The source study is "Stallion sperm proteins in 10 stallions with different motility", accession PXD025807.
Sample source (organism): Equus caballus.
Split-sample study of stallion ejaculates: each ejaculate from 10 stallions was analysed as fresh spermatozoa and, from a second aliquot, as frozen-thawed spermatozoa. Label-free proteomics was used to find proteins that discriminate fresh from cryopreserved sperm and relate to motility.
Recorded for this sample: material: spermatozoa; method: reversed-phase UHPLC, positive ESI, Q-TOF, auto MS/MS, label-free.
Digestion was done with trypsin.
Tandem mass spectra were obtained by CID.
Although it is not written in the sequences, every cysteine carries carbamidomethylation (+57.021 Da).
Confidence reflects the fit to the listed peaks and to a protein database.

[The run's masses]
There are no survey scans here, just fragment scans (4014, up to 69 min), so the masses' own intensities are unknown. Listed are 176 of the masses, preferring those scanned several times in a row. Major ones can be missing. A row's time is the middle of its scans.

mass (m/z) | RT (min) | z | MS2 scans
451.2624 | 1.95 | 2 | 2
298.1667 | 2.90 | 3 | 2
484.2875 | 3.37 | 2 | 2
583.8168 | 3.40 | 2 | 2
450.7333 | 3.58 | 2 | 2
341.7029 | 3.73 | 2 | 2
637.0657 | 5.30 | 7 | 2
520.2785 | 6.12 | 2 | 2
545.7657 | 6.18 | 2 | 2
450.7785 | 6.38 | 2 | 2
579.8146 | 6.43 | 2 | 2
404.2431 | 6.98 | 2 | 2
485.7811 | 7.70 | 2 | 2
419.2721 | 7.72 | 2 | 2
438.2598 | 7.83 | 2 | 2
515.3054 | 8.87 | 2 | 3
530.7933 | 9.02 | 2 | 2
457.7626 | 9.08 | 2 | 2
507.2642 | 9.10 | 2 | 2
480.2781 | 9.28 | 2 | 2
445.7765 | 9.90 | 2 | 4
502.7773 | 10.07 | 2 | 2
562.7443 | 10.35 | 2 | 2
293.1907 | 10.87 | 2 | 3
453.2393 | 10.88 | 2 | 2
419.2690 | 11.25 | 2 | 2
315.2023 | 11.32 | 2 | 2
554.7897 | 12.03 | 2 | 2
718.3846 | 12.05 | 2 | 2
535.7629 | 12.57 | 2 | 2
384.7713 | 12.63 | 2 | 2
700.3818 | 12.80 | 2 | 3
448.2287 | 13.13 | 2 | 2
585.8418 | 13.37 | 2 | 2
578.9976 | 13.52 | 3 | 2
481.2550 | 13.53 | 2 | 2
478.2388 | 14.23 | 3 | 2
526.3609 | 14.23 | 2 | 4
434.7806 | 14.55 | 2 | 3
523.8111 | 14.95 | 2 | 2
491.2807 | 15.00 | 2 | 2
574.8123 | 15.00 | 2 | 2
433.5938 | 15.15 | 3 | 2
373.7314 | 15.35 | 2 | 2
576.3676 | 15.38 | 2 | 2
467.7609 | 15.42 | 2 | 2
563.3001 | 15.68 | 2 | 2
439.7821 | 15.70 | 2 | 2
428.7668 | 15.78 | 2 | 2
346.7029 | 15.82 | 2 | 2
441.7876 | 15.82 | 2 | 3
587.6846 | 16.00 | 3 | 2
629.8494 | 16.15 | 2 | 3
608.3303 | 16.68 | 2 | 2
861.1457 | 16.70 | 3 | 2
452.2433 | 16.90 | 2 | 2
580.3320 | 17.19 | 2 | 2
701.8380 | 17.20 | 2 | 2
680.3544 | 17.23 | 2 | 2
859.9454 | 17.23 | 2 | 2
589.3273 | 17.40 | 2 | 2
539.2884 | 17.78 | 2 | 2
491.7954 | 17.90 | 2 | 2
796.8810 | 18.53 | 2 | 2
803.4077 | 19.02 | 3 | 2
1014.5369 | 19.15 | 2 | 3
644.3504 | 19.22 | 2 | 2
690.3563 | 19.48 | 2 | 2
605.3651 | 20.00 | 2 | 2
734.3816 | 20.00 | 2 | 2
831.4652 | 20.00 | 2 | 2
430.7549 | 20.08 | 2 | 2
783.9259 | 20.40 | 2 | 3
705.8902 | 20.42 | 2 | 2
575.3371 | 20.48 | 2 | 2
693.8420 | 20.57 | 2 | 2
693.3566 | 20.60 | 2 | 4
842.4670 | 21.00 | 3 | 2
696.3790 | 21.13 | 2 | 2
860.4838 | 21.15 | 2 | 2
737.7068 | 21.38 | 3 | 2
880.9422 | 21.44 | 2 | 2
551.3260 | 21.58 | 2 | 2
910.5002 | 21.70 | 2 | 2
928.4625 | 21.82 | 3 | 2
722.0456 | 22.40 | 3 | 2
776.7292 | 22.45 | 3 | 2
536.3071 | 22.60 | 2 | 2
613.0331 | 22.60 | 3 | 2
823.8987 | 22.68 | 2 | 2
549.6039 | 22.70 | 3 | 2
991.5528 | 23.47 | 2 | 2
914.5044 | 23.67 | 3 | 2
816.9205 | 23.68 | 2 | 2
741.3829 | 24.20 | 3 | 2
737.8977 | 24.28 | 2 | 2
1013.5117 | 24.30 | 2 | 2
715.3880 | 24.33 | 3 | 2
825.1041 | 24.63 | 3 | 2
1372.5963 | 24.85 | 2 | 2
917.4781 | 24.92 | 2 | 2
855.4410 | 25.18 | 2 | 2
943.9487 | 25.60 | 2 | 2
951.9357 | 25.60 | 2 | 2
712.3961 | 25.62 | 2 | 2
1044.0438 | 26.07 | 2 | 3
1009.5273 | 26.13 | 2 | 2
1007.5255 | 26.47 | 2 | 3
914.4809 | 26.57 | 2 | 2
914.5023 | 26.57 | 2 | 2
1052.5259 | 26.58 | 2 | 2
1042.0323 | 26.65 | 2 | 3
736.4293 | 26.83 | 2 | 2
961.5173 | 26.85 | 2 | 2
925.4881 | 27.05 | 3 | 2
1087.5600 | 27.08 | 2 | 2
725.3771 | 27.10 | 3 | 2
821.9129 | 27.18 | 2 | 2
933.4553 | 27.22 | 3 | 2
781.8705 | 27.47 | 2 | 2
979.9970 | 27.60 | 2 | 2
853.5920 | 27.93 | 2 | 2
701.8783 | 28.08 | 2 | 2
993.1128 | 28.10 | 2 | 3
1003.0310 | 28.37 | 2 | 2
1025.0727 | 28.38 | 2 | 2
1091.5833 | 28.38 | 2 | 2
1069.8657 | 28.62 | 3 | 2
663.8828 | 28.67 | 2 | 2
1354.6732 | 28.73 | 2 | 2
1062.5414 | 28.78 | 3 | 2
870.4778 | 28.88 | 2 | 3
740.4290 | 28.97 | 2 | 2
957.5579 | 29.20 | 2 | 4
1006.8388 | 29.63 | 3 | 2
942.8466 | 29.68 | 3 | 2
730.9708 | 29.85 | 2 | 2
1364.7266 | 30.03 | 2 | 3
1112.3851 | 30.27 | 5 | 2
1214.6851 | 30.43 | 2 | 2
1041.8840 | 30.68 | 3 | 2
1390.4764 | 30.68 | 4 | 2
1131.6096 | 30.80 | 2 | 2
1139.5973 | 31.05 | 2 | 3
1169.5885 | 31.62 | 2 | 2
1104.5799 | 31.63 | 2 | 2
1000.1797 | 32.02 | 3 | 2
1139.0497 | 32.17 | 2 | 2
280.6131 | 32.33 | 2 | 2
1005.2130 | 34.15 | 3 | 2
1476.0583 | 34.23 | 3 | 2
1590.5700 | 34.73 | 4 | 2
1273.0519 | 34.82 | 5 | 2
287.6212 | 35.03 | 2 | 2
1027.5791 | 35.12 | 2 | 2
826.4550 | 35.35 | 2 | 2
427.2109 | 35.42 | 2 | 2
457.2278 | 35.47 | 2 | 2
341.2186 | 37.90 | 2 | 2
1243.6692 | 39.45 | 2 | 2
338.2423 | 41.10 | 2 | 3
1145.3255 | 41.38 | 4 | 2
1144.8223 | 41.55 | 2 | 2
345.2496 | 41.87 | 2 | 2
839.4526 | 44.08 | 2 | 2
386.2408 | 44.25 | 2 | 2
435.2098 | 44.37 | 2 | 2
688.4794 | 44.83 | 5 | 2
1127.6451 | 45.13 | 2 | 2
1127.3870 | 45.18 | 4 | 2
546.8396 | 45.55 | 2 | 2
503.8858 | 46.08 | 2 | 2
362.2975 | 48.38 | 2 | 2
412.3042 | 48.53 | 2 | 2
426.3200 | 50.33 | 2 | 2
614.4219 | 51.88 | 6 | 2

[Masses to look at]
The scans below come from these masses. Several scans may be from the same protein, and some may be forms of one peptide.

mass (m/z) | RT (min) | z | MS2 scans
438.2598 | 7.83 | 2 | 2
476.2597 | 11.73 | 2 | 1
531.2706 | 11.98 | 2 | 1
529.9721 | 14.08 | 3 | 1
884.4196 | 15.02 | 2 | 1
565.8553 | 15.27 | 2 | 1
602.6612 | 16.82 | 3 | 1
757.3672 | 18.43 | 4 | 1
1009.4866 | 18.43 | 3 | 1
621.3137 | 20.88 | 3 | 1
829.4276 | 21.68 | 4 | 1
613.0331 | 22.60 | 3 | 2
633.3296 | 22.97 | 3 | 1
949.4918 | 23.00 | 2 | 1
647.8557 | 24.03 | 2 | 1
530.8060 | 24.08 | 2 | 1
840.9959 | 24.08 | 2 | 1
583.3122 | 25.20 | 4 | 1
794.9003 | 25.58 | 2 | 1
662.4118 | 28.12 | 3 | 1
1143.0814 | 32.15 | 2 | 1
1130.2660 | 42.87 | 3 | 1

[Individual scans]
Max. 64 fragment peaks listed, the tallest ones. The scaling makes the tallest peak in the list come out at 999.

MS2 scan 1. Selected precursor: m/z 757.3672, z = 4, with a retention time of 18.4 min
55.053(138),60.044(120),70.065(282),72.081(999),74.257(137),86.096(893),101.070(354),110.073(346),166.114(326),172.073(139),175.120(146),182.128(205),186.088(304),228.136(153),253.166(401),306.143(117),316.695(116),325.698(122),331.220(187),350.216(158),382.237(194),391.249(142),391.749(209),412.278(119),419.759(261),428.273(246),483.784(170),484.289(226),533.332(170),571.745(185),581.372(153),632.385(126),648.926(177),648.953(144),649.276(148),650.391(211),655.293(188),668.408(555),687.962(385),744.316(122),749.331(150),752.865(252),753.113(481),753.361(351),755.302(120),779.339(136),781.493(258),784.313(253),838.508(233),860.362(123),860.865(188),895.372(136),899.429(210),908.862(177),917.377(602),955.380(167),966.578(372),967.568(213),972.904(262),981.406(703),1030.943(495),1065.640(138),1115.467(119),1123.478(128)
Sequence: IRPITSIGQVQNYMEHHCNNSTDRR
Probability: 90%
Assigned peaks:
- 175.120: y1
- 331.220: y2
- 166.114: y2^2
- 860.362: y13^2
- 917.377: y14^2
- 981.406: y15^2
- 1030.943: y16^2
- 1123.478: y18^2
- 749.331: y18^3
- 581.372: b5
- 668.408: b6
- 781.493: b7
- 391.249: b7^2
- 838.508: b8
- 419.759: b8^2
- 966.578: b9
- 483.784: b9^2
- 1065.640: b10
- 533.332: b10^2
- 899.429: b23^3
- 571.745: y9-17^2
- 908.862: y14-17^2
- 972.904: y15-17^2
- 253.166: b2-17
- 350.216: b3-17
- 650.391: b6-18
- 325.698: b6-18^2
- 382.237: b7-18^2
- 752.865: p-18^4
- 753.113: p-17^4
- 186.088: GQ internal
- 228.136: QV internal
- 60.044: imm. S
- 70.065: imm. P
- 72.081: imm. V
- 86.096: imm. L/I
- 101.070: imm. Q
- 110.073: imm. H
- 753.361: p-17^4 isotope
- 860.865: y13^2 isotope

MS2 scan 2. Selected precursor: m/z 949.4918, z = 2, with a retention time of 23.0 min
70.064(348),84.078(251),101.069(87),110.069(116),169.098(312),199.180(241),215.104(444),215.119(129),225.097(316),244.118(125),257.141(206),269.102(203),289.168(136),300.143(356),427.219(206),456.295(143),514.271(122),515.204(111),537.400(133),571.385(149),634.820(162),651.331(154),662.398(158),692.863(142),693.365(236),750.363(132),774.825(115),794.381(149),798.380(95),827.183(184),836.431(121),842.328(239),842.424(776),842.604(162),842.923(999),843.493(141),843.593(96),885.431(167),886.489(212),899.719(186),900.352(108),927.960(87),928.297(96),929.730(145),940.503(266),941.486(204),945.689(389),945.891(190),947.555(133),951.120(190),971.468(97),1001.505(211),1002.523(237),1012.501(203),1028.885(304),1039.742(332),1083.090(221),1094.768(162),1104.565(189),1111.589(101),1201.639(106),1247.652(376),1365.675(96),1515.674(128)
Sequence: TLPAMHFVDHSFQVIR
Probability: 90%
Assigned peaks:
- 662.398: y5
- 886.489: y7
- 1001.505: y8
- 1247.652: y10
- 692.863: y11^2
- 842.424: y14^2
- 514.271: b5
- 651.331: b6
- 1012.501: b9
- 940.503: p-18^2
- 70.064: imm. P
- 110.069: imm. H
- 693.365: y11^2 isotope
- 842.923: y14^2 isotope

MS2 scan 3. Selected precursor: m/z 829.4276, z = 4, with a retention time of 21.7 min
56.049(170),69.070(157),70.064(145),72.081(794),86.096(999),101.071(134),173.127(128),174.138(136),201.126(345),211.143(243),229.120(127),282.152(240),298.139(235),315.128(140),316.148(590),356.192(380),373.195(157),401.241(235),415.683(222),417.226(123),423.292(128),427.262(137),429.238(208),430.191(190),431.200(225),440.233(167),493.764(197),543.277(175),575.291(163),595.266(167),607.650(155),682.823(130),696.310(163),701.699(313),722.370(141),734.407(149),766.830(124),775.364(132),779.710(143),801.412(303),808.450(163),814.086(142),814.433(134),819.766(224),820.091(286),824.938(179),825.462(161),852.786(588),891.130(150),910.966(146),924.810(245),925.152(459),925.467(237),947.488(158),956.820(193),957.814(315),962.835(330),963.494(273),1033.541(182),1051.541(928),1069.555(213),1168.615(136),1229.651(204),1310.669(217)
Sequence: ISDINSEVQQVPLAESLKPEYREDIQASR
Probability: 90%
Assigned peaks:
- 910.966: y15^2
- 607.650: y15^3
- 1051.541: y18^2
- 734.407: y19^3
- 819.766: y21^3
- 852.786: y22^3
- 924.810: y24^3
- 962.835: y25^3
- 201.126: b2
- 316.148: b3
- 429.238: b4
- 543.277: b5
- 1310.669: b12
- 298.139: b3-18
- 173.127: a2
- 401.241: a4
- 824.938: p-18^4
- 211.143: PL internal
- 229.120: DI internal
- 356.192: VQQ internal
- 70.064: imm. P
- 72.081: imm. V
- 86.096: imm. L/I
- 101.071: imm. Q
- 925.152: y24^3 isotope

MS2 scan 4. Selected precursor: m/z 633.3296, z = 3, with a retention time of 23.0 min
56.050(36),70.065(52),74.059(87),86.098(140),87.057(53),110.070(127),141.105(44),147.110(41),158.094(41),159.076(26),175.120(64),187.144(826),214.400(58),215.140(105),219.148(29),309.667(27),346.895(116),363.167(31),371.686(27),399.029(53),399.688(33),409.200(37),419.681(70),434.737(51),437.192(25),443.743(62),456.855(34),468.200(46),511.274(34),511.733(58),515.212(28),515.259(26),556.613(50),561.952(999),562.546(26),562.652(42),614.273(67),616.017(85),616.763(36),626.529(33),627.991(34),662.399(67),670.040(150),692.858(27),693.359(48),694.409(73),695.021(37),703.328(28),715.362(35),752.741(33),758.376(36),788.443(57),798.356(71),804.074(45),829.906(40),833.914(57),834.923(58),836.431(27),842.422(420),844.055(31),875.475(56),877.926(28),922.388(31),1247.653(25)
Same neutral mass as scan 2, in a different charge state and at about the same time. The peaks in common include that scan's y5, y10, y11^2 and y14^2.
Sequence: TLPAMHFVDHSFQVIR
Probability: 90%
Assigned peaks:
- 175.120: y1
- 662.399: y5
- 443.743: y7^2
- 1247.653: y10
- 692.858: y11^2
- 758.376: y12^2
- 842.422: y14^2
- 561.952: y14^3
- 215.140: b2
- 158.094: y1-17
- 434.737: y7-18^2
- 833.914: y14-17^2
- 74.059: a1
- 187.144: a2
- 363.167: SFQ internal
- 437.192: PAMH internal
- 70.065: imm. P
- 86.098: imm. L/I
- 110.070: imm. H

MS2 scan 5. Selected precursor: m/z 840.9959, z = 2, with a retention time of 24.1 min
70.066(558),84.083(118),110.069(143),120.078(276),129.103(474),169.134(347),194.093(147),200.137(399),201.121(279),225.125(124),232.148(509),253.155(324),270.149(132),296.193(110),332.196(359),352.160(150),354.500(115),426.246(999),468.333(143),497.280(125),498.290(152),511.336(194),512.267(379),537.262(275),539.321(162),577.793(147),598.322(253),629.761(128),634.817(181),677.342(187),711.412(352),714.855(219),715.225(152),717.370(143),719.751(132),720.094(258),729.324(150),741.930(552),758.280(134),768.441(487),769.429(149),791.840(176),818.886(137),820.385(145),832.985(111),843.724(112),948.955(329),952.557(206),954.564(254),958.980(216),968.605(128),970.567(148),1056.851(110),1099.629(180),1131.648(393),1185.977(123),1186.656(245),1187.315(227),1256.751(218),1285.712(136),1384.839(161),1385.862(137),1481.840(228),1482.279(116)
Sequence: AKPVVSFIAGLTAPPGR
Probability: 99%
Assigned peaks:
- 426.246: y4
- 497.280: y5
- 598.322: y6
- 711.412: y7
- 768.441: y8
- 952.557: y10
- 1099.629: y11
- 1186.656: y12
- 1285.712: y13
- 1481.840: y15
- 200.137: b2
- 970.567: b10
- 296.193: PVV internal
- 332.196: FIA internal
- 70.066: imm. P

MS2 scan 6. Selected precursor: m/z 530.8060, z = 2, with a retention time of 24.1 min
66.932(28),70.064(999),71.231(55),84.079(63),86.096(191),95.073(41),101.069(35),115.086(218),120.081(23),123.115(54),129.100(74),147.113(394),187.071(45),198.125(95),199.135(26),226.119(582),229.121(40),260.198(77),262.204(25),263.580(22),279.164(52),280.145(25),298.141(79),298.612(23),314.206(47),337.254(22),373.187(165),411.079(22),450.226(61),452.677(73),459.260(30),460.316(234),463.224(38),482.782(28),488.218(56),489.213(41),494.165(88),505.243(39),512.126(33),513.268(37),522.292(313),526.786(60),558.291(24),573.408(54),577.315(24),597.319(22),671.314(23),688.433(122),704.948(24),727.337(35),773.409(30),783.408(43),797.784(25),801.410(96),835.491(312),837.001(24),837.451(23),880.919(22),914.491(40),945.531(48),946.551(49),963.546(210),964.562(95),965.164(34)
Sequence: PQFDLSLLK
Probability: 99%
Assigned peaks:
- 147.113: y1
- 260.198: y2
- 460.316: y4
- 573.408: y5
- 688.433: y6
- 835.491: y7
- 963.546: y8
- 226.119: b2
- 373.187: b3
- 488.218: b4
- 801.410: b7
- 914.491: b8
- 945.531: y8-18
- 671.314: b6-17
- 783.408: b7-18
- 198.125: a2
- 522.292: p-17^2
- 229.121: DL internal
- 314.206: LSL internal
- 70.064: imm. P
- 86.096: imm. L/I
- 120.081: imm. F

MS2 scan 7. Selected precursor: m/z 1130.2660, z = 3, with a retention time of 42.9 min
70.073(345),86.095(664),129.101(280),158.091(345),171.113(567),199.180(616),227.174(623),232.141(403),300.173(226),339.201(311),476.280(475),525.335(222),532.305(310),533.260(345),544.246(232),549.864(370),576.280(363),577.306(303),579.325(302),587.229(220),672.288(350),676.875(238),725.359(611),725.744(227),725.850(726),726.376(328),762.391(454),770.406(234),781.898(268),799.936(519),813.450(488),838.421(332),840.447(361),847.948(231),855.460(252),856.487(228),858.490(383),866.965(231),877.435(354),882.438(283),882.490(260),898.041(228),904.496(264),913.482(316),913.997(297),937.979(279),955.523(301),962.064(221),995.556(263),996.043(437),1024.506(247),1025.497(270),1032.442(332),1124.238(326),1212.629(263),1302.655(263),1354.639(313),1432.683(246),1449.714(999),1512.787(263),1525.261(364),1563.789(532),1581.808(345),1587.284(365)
Sequence: LIINADELAQMWKVLSLPTDLFNSVMNVGR selected as M+1
Probability: 85%
Assigned peaks:
- 232.141: y2
- 762.391: y7
- 1449.714: y13
- 725.359: y13^2
- 781.898: y14^2
- 995.556: y18^2
- 227.174: b2
- 525.335: b5
- 882.490: b8
- 1212.629: b11
- 813.450: b14^2
- 913.482: b16^2
- 158.091: y1-17
- 1432.683: y13-17
- 904.496: b16-18^2
- 199.180: a2
- 1124.238: p-17^3
- 86.095: imm. L/I

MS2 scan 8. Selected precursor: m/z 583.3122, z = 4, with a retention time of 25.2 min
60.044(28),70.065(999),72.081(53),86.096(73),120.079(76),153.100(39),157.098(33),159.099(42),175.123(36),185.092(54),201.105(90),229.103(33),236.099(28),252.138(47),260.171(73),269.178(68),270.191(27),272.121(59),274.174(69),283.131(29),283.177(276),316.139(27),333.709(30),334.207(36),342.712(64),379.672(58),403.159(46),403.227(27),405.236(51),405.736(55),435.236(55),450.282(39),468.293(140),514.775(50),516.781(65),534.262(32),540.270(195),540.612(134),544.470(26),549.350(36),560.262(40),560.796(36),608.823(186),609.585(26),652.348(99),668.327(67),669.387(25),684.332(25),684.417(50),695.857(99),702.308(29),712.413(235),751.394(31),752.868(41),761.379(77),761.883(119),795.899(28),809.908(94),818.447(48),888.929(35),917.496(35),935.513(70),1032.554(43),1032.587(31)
Sequence: LRPTPFPMSSPSPALDFWKR
Probability: 99%
Assigned peaks:
- 751.394: y5
- 935.513: y7
- 1032.554: y8
- 516.781: y8^2
- 608.823: y10^2
- 652.348: y11^2
- 435.236: y11^3
- 695.857: y12^2
- 761.379: y13^2
- 809.908: y14^2
- 540.270: y14^3
- 270.191: b2
- 468.293: b4
- 283.177: b5^2
- 712.413: b6
- 405.236: b7^2
- 917.496: y7-18
- 752.868: y13-17^2
- 175.123: b3-18^2
- 450.282: b4-18
- 274.174: b5-18^2
- 684.417: a6
- 157.098: SP-28 internal
- 185.092: SP internal
- 201.105: PM-28 internal
- 229.103: PM internal
- 272.121: SSP internal
- 60.044: imm. S
- 70.065: imm. P
- 86.096: imm. L/I
- 120.079: imm. F
- 761.883: y13^2 isotope

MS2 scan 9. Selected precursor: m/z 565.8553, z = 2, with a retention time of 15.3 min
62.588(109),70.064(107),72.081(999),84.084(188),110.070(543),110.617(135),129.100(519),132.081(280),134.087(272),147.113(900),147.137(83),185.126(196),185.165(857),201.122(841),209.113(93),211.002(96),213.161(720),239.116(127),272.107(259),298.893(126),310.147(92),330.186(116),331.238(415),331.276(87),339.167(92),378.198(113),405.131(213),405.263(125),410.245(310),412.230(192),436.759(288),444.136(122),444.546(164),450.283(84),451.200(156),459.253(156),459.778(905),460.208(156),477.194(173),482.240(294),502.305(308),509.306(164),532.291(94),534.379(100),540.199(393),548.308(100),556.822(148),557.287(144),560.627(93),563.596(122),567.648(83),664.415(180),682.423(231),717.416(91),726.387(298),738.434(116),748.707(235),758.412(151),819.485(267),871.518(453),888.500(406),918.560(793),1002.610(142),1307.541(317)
Sequence: LVVHLTHALK
Probability: 99%
Assigned peaks:
- 147.113: y1
- 331.238: y3
- 682.423: y6
- 819.485: y7
- 410.245: y7^2
- 918.560: y8
- 459.778: y8^2
- 509.306: y9^2
- 213.161: b2
- 871.518: b8
- 450.283: y4-18
- 664.415: y6-18
- 185.165: a2
- 185.126: AL internal
- 239.116: TH internal
- 72.081: imm. V
- 110.070: imm. H

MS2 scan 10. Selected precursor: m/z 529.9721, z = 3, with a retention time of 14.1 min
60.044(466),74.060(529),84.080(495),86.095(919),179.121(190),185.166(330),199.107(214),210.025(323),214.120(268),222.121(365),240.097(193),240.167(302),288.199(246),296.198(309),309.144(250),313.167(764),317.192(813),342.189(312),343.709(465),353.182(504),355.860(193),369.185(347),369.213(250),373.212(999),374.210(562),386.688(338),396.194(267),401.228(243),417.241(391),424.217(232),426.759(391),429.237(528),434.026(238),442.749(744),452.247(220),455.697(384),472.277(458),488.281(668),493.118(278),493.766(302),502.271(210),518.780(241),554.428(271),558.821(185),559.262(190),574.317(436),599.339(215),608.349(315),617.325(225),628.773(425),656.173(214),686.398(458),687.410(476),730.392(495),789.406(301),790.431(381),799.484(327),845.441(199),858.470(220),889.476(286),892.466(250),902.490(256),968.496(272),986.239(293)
Sequence: KKNTSTELTIVPEK
Probability: 98%
Assigned peaks:
- 74.060: y1^2
- 373.212: y3
- 472.277: y4
- 686.398: y6
- 343.709: y6^2
- 799.484: y7
- 730.392: y13^2
- 789.406: b7
- 902.490: b8
- 502.271: b9^2
- 558.821: b10^2
- 608.349: b11^2
- 240.167: b2-17
- 386.688: b7-17^2
- 442.749: b8-18^2
- 493.766: b9-17^2
- 599.339: b11-18^2
- 60.044: imm. S
- 84.080: imm. K-17
- 86.095: imm. L/I

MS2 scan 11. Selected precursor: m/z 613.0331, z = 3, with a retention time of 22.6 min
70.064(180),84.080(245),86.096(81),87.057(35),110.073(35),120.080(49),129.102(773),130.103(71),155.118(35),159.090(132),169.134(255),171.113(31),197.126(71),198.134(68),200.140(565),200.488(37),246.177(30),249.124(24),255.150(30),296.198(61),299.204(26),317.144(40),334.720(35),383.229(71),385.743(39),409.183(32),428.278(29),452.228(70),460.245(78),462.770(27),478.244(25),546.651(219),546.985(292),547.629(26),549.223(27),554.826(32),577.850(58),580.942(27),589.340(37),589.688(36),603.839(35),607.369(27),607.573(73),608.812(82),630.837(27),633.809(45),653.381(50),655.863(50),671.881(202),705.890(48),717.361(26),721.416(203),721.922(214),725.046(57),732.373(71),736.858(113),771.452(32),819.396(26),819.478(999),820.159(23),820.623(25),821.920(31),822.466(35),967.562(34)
Sequence: AKPVVSFIAGLTAPPGRR
Probability: 90%
Assigned peaks:
- 653.381: y6
- 462.770: y9^2
- 554.826: y11^2
- 671.881: y13^2
- 721.416: y14^2
- 819.478: y16^2
- 546.651: y16^3
- 200.140: b2
- 296.198: PVV internal
- 383.229: PVVS internal
- 70.064: imm. P
- 84.080: imm. K-17
- 86.096: imm. L/I
- 120.080: imm. F
- 546.985: y16^3 isotope
- 721.922: y14^2 isotope

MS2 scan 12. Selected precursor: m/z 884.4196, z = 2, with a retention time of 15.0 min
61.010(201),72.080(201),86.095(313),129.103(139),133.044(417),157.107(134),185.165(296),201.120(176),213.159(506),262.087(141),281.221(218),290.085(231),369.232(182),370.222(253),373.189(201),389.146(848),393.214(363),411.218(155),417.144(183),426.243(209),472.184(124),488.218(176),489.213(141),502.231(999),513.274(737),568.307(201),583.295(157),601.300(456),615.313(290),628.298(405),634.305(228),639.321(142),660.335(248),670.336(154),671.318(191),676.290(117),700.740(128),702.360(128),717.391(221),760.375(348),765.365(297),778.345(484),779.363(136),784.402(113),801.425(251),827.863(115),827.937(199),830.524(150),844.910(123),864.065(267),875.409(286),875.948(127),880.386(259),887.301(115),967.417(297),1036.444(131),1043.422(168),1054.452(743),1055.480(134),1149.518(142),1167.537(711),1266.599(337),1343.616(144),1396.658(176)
Sequence: IVCEVLSSDHDSGPPR
Probability: 99%
Assigned peaks:
- 426.243: y4
- 513.274: y5
- 628.298: y6
- 765.365: y7
- 880.386: y8
- 967.417: y9
- 1054.452: y10
- 1167.537: y11
- 1266.599: y12
- 778.345: y14^2
- 827.863: y15^2
- 213.159: b2
- 373.189: b3
- 502.231: b4
- 601.300: b5
- 801.425: b7
- 157.107: y1-18
- 1036.444: y10-18
- 1149.518: y11-18
- 583.295: b5-18
- 185.165: a2
- 875.409: p-18^2
- 389.146: VCE internal
- 488.218: VCEV internal
- 72.080: imm. V
- 86.095: imm. L/I
- 133.044: imm. C(cam)

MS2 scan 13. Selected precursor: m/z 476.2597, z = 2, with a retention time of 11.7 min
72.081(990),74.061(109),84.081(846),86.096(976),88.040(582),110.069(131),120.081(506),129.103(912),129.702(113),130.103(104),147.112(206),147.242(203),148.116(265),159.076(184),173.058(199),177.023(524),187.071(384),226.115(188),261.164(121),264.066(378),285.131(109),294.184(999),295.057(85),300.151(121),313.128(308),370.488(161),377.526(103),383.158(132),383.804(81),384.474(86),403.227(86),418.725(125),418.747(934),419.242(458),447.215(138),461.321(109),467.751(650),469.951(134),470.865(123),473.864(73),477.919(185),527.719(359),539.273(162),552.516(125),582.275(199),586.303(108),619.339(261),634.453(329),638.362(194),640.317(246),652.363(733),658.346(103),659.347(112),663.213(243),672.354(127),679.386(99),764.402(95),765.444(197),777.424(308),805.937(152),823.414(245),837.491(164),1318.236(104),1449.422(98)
Sequence: DALKTEFK
Probability: 98%
Assigned peaks:
- 147.112: y1
- 294.184: y2
- 652.363: y5
- 765.444: y6
- 418.747: y7^2
- 187.071: b2
- 300.151: b3
- 658.346: b6
- 129.103: y1-18
- 88.040: a1
- 159.076: a2
- 467.751: p-17^2
- 74.061: imm. T
- 84.081: imm. K-17
- 86.096: imm. L/I
- 120.081: imm. F

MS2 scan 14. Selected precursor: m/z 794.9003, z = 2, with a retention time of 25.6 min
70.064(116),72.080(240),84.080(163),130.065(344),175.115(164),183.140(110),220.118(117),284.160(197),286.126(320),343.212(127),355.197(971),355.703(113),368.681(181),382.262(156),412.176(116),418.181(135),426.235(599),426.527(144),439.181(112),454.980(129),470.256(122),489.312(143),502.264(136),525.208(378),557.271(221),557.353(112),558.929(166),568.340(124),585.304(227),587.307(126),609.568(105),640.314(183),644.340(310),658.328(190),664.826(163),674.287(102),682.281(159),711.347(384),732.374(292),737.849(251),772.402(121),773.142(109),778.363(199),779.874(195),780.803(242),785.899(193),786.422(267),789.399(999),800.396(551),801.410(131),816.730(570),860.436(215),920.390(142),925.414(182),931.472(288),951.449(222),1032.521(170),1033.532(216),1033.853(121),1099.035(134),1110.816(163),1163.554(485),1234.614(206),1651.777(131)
Sequence: [+42.0106]-AAVAAMTAAGFGGAGPAR
Probability: 99%
Assigned peaks:
- 343.212: y3
- 585.304: y7
- 732.374: y8
- 789.399: y9
- 860.436: y10
- 931.472: y11
- 1032.521: y12
- 1163.554: y13
- 1234.614: y14
- 284.160: b3
- 355.197: b4
- 426.235: b5
- 557.271: b6
- 658.328: b7
- 800.396: b9
- 640.314: b7-18
- 711.347: b8-18
- 772.402: a9
- 785.899: p-18^2
- 70.064: imm. P
- 72.080: imm. V
- 1033.532: y12 isotope

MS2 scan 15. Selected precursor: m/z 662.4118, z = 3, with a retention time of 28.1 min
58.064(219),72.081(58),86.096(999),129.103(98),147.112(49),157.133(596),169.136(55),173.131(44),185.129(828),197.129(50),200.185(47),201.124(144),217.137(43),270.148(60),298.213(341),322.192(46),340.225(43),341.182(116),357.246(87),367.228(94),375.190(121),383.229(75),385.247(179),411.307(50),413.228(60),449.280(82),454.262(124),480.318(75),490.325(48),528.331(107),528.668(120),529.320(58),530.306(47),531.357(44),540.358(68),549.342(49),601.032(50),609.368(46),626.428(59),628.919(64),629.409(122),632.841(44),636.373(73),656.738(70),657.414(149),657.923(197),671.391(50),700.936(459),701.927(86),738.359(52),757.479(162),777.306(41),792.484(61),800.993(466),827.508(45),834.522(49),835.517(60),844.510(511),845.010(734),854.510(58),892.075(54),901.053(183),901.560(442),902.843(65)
Sequence: ALLSSLSGPVLLHAPVVALK
Probability: 99%
Assigned peaks:
- 147.112: y1
- 626.428: y6
- 834.522: y8
- 657.414: y13^2
- 700.936: y14^2
- 757.479: y15^2
- 800.993: y16^2
- 844.510: y17^2
- 901.053: y18^2
- 185.129: b2
- 298.213: b3
- 385.247: b4
- 129.103: y1-18
- 792.484: y16-17^2
- 854.510: b18-18^2
- 157.133: a2
- 656.738: p-17^3
- 173.131: LS-28 internal
- 197.129: PV internal
- 201.124: LS internal
- 341.182: SGPV internal
- 375.190: SSLS internal
- 480.318: PVVAL internal
- 72.081: imm. V
- 86.096: imm. L/I
- 845.010: y17^2 isotope

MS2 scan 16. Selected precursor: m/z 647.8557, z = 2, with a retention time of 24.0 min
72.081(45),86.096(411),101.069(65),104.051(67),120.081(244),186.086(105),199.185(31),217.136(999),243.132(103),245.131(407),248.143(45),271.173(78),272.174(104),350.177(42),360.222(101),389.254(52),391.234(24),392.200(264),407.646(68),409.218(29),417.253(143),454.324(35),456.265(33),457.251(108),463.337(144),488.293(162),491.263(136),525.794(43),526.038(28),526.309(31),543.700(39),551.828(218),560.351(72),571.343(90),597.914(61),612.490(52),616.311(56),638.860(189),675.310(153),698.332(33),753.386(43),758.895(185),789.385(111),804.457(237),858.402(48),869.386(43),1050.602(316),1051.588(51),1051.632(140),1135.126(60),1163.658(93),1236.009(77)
Sequence: MIFVGTSLGTIR
Probability: 75%
Assigned peaks:
- 389.254: y3
- 804.457: y8
- 1050.602: y10
- 525.794: y10^2
- 1163.658: y11
- 245.131: b2
- 392.200: b3
- 491.263: b4
- 271.173: y2-17
- 217.136: a2
- 638.860: p-18^2
- 72.081: imm. V
- 86.096: imm. L/I
- 104.051: imm. M
- 120.081: imm. F

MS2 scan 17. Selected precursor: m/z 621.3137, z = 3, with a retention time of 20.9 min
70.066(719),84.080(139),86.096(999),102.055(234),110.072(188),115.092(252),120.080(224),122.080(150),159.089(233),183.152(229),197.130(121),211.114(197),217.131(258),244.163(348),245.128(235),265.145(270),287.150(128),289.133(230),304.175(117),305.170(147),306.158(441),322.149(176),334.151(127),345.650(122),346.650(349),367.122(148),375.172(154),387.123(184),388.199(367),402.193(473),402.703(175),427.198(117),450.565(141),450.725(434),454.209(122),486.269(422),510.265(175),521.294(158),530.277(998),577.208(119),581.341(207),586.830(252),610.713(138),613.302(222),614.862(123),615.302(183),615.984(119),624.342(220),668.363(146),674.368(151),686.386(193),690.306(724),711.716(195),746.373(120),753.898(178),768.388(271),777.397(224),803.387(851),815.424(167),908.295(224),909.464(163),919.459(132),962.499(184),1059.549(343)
Sequence: FRPCEIPFESLTTHK
Probability: 99%
Assigned peaks:
- 486.269: y4
- 686.386: y6
- 815.424: y7
- 962.499: y8
- 1059.549: y9
- 530.277: y9^2
- 586.830: y10^2
- 304.175: b2
- 690.306: b5
- 345.650: b5^2
- 803.387: b6
- 402.193: b6^2
- 450.725: b7^2
- 581.341: y5-18
- 668.363: y6-18
- 287.150: b2-17
- 615.302: p-18^3
- 245.128: PF internal
- 70.066: imm. P
- 84.080: imm. K-17
- 86.096: imm. L/I
- 102.055: imm. E
- 110.072: imm. H
- 120.080: imm. F

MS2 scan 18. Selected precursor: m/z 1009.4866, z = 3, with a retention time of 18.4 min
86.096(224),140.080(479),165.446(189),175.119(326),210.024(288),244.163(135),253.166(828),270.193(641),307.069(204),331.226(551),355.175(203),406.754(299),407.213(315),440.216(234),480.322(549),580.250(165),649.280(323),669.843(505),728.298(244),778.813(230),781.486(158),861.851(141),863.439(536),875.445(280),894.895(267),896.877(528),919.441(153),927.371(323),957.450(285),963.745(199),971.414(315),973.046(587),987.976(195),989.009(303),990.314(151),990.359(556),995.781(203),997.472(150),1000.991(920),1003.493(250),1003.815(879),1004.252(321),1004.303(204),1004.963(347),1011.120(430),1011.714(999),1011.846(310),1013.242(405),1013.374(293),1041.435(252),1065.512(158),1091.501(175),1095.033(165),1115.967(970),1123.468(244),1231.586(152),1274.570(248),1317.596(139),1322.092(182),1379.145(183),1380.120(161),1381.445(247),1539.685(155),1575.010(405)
Same neutral mass as scan 1, in a different charge state and at about the same time. The peaks in common include scan 1's b7, y1, y2 and y18^2.
Sequence: IRPITSIGQVQNYMEHHCNNSTDRR
Probability: 90%
Assigned peaks:
- 175.119: y1
- 331.226: y2
- 580.250: y9^2
- 778.813: y12^2
- 1123.468: y18^2
- 1379.145: y23^2
- 270.193: b2
- 480.322: b4
- 781.486: b7
- 1322.092: y22-17^2
- 253.166: b2-17
- 1231.586: b21-18^2
- 1003.493: p-18^3
- 1003.815: p-17^3
- 86.096: imm. L/I

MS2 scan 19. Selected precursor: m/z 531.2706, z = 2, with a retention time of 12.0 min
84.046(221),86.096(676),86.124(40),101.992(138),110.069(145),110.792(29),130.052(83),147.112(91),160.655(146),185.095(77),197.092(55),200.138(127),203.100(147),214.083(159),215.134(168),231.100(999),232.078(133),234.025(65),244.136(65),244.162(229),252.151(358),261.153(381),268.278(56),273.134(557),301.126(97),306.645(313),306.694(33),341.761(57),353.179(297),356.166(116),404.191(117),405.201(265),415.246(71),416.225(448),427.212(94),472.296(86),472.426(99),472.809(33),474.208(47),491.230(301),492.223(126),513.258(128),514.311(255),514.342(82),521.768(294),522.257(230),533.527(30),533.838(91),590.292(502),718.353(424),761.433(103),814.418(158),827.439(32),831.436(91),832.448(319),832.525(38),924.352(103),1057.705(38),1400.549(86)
Sequence: TEIQVSCPK
Probability: 99%
Assigned peaks:
- 147.112: y1
- 244.162: y2
- 404.191: y3
- 491.230: y4
- 590.292: y5
- 718.353: y6
- 831.436: y7
- 416.225: y7^2
- 231.100: b2
- 474.208: y4-17
- 814.418: y7-17
- 203.100: a2
- 522.257: p-18^2
- 84.046: imm. E-18
- 86.096: imm. L/I

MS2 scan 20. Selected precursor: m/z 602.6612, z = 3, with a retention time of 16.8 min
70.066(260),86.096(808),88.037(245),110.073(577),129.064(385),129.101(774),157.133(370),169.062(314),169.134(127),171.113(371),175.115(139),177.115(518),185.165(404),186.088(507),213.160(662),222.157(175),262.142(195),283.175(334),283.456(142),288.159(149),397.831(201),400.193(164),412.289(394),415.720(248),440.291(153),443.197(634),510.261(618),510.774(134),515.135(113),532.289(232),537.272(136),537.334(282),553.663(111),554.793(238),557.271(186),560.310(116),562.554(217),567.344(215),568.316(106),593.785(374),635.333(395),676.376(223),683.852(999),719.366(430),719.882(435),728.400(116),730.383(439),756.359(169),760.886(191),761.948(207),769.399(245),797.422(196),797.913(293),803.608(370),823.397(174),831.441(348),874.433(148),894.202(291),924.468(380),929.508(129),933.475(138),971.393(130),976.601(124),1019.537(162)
Sequence: LVGVAPGPVGEPVESDKR
Probability: 90%
Assigned peaks:
- 415.720: y7^2
- 635.333: y12^2
- 683.852: y13^2
- 719.366: y14^2
- 797.422: y16^2
- 213.160: b2
- 440.291: b5
- 537.334: b6
- 185.165: a2
- 412.289: a5
- 70.066: imm. P
- 86.096: imm. L/I

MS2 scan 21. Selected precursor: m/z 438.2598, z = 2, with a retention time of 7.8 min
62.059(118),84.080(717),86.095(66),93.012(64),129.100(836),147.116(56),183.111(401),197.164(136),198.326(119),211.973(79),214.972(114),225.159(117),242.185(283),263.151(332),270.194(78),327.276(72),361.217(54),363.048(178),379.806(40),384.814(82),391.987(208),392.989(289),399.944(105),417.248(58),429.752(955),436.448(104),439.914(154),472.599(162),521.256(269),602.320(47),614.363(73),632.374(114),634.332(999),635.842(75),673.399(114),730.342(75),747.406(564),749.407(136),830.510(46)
Sequence: KILCVSR
Probability: 99%
Assigned peaks:
- 361.217: y3
- 521.256: y4
- 634.332: y5
- 747.406: y6
- 242.185: b2
- 614.363: b5
- 225.159: b2-17
- 327.276: a3
- 429.752: p-17^2
- 84.080: imm. K-17
- 86.095: imm. L/I

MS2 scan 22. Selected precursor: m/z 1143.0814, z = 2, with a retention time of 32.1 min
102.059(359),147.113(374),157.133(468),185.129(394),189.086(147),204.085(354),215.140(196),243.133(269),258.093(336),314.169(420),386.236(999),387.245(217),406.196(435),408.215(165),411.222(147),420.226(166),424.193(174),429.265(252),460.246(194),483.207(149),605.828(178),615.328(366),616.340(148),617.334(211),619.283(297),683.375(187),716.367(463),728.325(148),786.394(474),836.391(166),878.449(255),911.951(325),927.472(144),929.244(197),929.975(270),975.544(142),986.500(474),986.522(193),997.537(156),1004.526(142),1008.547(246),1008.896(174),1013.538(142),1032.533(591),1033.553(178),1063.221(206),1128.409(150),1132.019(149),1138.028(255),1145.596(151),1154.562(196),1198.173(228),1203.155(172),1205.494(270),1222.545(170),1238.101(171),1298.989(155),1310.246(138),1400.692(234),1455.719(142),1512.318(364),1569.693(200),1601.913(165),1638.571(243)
Sequence: LAELPCLEDLVFVGNPLEEK
Probability: 90%
Assigned peaks:
- 147.113: y1
- 615.328: y5
- 786.394: y7
- 1032.533: y9
- 929.975: y16^2
- 986.500: y17^2
- 185.129: b2
- 314.169: b3
- 1154.562: b10
- 1400.692: b12
- 157.133: a2
- 411.222: AELP internal
- 728.325: PCLEDL internal

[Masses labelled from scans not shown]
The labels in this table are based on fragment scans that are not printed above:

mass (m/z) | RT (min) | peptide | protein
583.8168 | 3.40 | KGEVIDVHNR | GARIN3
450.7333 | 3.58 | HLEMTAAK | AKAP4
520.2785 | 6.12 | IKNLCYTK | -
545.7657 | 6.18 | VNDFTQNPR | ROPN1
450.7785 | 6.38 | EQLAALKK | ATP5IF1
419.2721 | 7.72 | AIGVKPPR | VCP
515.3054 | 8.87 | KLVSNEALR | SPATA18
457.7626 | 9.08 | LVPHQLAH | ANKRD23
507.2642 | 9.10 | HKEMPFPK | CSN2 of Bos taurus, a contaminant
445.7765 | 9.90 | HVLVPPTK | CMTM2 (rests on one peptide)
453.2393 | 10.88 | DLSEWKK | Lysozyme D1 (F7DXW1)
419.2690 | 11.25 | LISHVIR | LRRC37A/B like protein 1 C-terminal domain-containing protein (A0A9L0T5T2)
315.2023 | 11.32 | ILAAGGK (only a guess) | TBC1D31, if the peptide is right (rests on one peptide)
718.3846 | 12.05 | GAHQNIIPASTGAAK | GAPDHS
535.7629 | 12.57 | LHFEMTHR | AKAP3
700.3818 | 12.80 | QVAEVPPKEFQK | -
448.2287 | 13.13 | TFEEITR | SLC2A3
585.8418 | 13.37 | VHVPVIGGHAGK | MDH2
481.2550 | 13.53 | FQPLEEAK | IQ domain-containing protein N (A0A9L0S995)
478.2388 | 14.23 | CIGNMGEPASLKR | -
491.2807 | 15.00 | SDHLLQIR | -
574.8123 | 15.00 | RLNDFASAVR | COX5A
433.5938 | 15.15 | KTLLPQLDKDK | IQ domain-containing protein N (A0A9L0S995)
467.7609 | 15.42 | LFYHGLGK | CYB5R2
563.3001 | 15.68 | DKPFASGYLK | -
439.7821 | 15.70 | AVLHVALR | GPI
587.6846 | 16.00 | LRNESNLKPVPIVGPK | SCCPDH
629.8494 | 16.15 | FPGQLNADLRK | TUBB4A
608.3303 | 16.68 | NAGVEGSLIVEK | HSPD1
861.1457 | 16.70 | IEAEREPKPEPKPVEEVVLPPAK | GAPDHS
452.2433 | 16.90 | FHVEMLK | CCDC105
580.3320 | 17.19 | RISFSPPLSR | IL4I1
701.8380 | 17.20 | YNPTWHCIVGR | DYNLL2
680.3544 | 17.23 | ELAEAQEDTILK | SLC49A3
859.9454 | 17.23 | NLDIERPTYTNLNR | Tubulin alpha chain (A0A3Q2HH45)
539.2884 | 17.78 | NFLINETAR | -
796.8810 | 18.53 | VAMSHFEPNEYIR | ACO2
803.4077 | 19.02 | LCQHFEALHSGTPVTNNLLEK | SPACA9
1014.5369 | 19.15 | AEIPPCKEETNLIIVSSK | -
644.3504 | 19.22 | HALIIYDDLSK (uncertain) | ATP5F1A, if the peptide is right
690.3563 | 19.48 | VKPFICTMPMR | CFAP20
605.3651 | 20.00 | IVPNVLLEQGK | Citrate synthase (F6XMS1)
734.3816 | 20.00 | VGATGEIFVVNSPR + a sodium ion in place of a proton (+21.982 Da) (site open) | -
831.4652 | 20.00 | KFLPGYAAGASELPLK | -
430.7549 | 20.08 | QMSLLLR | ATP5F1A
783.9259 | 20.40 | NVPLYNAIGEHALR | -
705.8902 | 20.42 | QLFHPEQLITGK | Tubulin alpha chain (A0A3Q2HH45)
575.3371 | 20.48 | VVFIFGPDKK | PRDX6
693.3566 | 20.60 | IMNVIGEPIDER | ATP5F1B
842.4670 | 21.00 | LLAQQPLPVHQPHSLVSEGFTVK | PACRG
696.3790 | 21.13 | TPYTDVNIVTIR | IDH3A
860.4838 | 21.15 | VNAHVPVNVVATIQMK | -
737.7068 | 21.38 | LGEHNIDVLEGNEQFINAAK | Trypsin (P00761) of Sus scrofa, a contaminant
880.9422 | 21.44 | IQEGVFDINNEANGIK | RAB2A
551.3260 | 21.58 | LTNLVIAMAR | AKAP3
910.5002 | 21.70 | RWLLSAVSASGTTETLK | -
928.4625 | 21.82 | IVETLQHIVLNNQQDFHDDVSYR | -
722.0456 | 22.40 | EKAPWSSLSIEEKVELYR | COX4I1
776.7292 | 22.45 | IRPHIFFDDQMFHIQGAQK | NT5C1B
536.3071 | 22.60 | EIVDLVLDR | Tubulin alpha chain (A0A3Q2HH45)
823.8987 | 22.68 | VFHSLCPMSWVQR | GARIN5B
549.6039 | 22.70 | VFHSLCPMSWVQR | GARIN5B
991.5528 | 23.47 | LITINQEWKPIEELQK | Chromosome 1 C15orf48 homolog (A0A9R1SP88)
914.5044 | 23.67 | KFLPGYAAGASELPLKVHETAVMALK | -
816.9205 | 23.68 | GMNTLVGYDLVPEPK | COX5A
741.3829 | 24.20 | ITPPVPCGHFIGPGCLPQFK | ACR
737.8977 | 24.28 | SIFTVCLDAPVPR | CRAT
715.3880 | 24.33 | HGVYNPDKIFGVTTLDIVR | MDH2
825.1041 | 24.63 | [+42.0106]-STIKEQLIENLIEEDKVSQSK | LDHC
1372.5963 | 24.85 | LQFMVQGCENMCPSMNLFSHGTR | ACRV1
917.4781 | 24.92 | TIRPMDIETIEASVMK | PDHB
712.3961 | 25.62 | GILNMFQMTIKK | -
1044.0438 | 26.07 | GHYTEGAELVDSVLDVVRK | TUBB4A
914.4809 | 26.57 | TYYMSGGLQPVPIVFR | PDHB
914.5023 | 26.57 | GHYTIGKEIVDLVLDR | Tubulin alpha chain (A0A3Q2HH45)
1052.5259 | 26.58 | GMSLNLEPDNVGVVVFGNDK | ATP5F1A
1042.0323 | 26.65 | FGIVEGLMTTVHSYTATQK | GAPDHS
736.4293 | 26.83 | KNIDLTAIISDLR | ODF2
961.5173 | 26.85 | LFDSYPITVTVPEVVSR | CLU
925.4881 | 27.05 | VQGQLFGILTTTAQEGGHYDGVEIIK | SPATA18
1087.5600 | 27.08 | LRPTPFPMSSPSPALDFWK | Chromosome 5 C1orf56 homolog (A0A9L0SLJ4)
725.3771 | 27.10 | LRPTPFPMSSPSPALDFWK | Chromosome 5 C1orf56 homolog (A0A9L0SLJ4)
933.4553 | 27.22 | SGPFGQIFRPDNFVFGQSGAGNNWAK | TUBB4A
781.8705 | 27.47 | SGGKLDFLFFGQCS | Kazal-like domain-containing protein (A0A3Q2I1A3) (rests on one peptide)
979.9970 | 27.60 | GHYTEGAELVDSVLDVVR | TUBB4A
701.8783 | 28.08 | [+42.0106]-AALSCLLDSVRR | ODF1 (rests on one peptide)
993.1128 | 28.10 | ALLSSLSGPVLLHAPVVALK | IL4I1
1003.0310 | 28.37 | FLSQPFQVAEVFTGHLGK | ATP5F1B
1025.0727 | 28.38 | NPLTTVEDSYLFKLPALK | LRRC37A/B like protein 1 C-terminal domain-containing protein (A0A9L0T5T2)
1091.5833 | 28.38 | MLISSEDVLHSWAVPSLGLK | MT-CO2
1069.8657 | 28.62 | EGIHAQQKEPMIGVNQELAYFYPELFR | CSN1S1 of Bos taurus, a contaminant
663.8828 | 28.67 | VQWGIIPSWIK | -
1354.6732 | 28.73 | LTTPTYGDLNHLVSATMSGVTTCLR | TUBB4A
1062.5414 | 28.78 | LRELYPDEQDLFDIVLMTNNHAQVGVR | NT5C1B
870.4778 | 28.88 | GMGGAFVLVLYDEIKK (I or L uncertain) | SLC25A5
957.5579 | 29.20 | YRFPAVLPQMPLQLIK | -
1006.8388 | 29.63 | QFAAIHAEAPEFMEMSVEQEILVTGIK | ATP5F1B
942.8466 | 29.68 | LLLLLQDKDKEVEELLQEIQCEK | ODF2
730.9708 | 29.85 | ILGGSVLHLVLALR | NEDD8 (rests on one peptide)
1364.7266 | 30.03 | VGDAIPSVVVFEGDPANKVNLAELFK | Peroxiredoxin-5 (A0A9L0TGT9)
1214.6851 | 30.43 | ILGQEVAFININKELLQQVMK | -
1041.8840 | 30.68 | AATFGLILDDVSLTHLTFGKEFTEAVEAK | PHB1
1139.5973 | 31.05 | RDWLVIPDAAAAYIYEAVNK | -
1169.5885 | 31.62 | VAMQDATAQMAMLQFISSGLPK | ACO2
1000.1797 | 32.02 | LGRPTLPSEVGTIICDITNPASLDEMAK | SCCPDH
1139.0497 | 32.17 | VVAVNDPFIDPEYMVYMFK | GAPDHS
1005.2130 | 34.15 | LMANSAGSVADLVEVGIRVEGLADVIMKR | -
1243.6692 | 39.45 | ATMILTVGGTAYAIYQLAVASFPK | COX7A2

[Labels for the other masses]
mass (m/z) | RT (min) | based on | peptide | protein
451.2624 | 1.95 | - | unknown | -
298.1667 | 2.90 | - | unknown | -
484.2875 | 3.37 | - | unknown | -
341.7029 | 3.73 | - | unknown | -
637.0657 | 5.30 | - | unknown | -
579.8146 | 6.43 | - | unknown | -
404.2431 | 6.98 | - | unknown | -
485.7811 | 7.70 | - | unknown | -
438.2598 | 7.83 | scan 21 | KILCVSR | SPESP1
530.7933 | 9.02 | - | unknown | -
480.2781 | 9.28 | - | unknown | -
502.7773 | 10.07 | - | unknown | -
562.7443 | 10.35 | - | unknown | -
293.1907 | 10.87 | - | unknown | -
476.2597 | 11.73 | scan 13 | DALKTEFK | ATP synthase F1 subunit epsilon (A0A9L0RQ79)
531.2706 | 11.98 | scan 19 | TEIQVSCPK | SYPL1
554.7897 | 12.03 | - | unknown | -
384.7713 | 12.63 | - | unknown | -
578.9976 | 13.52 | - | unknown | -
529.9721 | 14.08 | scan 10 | KKNTSTELTIVPEK | LRRC37A/B like protein 1 C-terminal domain-containing protein (A0A9L0T5T2)
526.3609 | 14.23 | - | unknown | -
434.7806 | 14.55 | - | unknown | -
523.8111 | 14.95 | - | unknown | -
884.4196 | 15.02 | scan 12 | IVCEVLSSDHDSGPPR | ROPN1
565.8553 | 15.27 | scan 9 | LVVHLTHALK | ACAT1
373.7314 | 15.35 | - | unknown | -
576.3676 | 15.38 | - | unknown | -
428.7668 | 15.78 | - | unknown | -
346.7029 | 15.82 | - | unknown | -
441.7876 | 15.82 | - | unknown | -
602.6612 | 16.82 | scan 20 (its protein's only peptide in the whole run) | LVGVAPGPVGEPVESDKR | CARS2 (rests on one peptide)
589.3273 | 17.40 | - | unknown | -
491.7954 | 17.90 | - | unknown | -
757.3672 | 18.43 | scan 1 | IRPITSIGQVQNYMEHHCNNSTDRR | SPACA9
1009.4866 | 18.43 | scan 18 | IRPITSIGQVQNYMEHHCNNSTDRR | SPACA9
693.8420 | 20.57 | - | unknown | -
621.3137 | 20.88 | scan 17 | FRPCEIPFESLTTHK | SAXO1
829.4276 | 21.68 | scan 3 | ISDINSEVQQVPLAESLKPEYREDIQASR | SPESP1
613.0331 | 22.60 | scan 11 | AKPVVSFIAGLTAPPGRR | Mitochondrial succinyl-CoA ligase (GDP-forming) subunit alpha-like protein (K9K3M7)
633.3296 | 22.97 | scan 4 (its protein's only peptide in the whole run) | TLPAMHFVDHSFQVIR | ZPBP2 (rests on one peptide)
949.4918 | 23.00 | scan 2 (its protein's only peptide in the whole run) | TLPAMHFVDHSFQVIR | ZPBP2 (rests on one peptide)
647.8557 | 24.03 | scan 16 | MIFVGTSLGTIR (uncertain) | CFAP57, if the peptide is right
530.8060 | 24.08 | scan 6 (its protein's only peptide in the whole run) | PQFDLSLLK | KLK1E2 (rests on one peptide)
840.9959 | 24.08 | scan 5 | AKPVVSFIAGLTAPPGR | Mitochondrial succinyl-CoA ligase (GDP-forming) subunit alpha-like protein (K9K3M7)
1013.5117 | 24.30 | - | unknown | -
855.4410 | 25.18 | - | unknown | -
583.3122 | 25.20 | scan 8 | LRPTPFPMSSPSPALDFWKR | Chromosome 5 C1orf56 homolog (A0A9L0SLJ4)
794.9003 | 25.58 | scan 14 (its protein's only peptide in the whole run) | [+42.0106]-AAVAAMTAAGFGGAGPAR | ADPRS (rests on one peptide)
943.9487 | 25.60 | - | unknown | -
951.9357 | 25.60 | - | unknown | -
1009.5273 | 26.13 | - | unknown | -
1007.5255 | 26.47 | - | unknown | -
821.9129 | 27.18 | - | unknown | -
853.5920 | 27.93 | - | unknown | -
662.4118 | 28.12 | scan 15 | ALLSSLSGPVLLHAPVVALK | IL4I1
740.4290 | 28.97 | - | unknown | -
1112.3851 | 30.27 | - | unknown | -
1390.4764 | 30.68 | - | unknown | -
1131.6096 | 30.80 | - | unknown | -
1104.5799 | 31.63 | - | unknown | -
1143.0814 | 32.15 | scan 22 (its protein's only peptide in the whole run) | LAELPCLEDLVFVGNPLEEK | DNAL1 (rests on one peptide)
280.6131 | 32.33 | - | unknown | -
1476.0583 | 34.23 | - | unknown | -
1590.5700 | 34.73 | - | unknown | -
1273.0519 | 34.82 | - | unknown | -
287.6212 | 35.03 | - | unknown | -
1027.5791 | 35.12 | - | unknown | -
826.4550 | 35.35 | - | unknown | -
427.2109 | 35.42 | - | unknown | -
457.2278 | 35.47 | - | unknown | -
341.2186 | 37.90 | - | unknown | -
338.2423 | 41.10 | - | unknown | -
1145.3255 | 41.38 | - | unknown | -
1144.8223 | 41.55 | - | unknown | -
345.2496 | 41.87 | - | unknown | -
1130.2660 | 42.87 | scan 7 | LIINADELAQMWKVLSLPTDLFNSVMNVGR selected as M+1 | ROPN1
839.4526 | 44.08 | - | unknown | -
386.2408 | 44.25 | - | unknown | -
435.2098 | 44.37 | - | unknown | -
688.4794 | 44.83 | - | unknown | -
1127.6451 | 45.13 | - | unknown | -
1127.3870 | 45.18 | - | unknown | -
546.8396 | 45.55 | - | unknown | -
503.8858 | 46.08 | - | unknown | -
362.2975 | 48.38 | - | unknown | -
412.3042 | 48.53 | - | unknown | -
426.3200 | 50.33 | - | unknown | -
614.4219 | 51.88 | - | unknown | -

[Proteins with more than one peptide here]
- Scans 3 and 21: 2 peptides of Sperm equatorial segment protein 1 (SPESP1, A0A3Q2HFA8). These scans cover residues 219-247 and 325-331 of its 355 residues.
- Scans 5 and 11: 2 peptides of Mitochondrial succinyl-CoA ligase (GDP-forming) subunit alpha-like protein (K9K3M7). These scans cover residues 239-256 of its 306 residues.
- Scans 7 and 12: 2 peptides of Rhophilin associated tail protein 1 (ROPN1, F6VE27). These scans cover residues 83-112 and 140-155 of its 212 residues.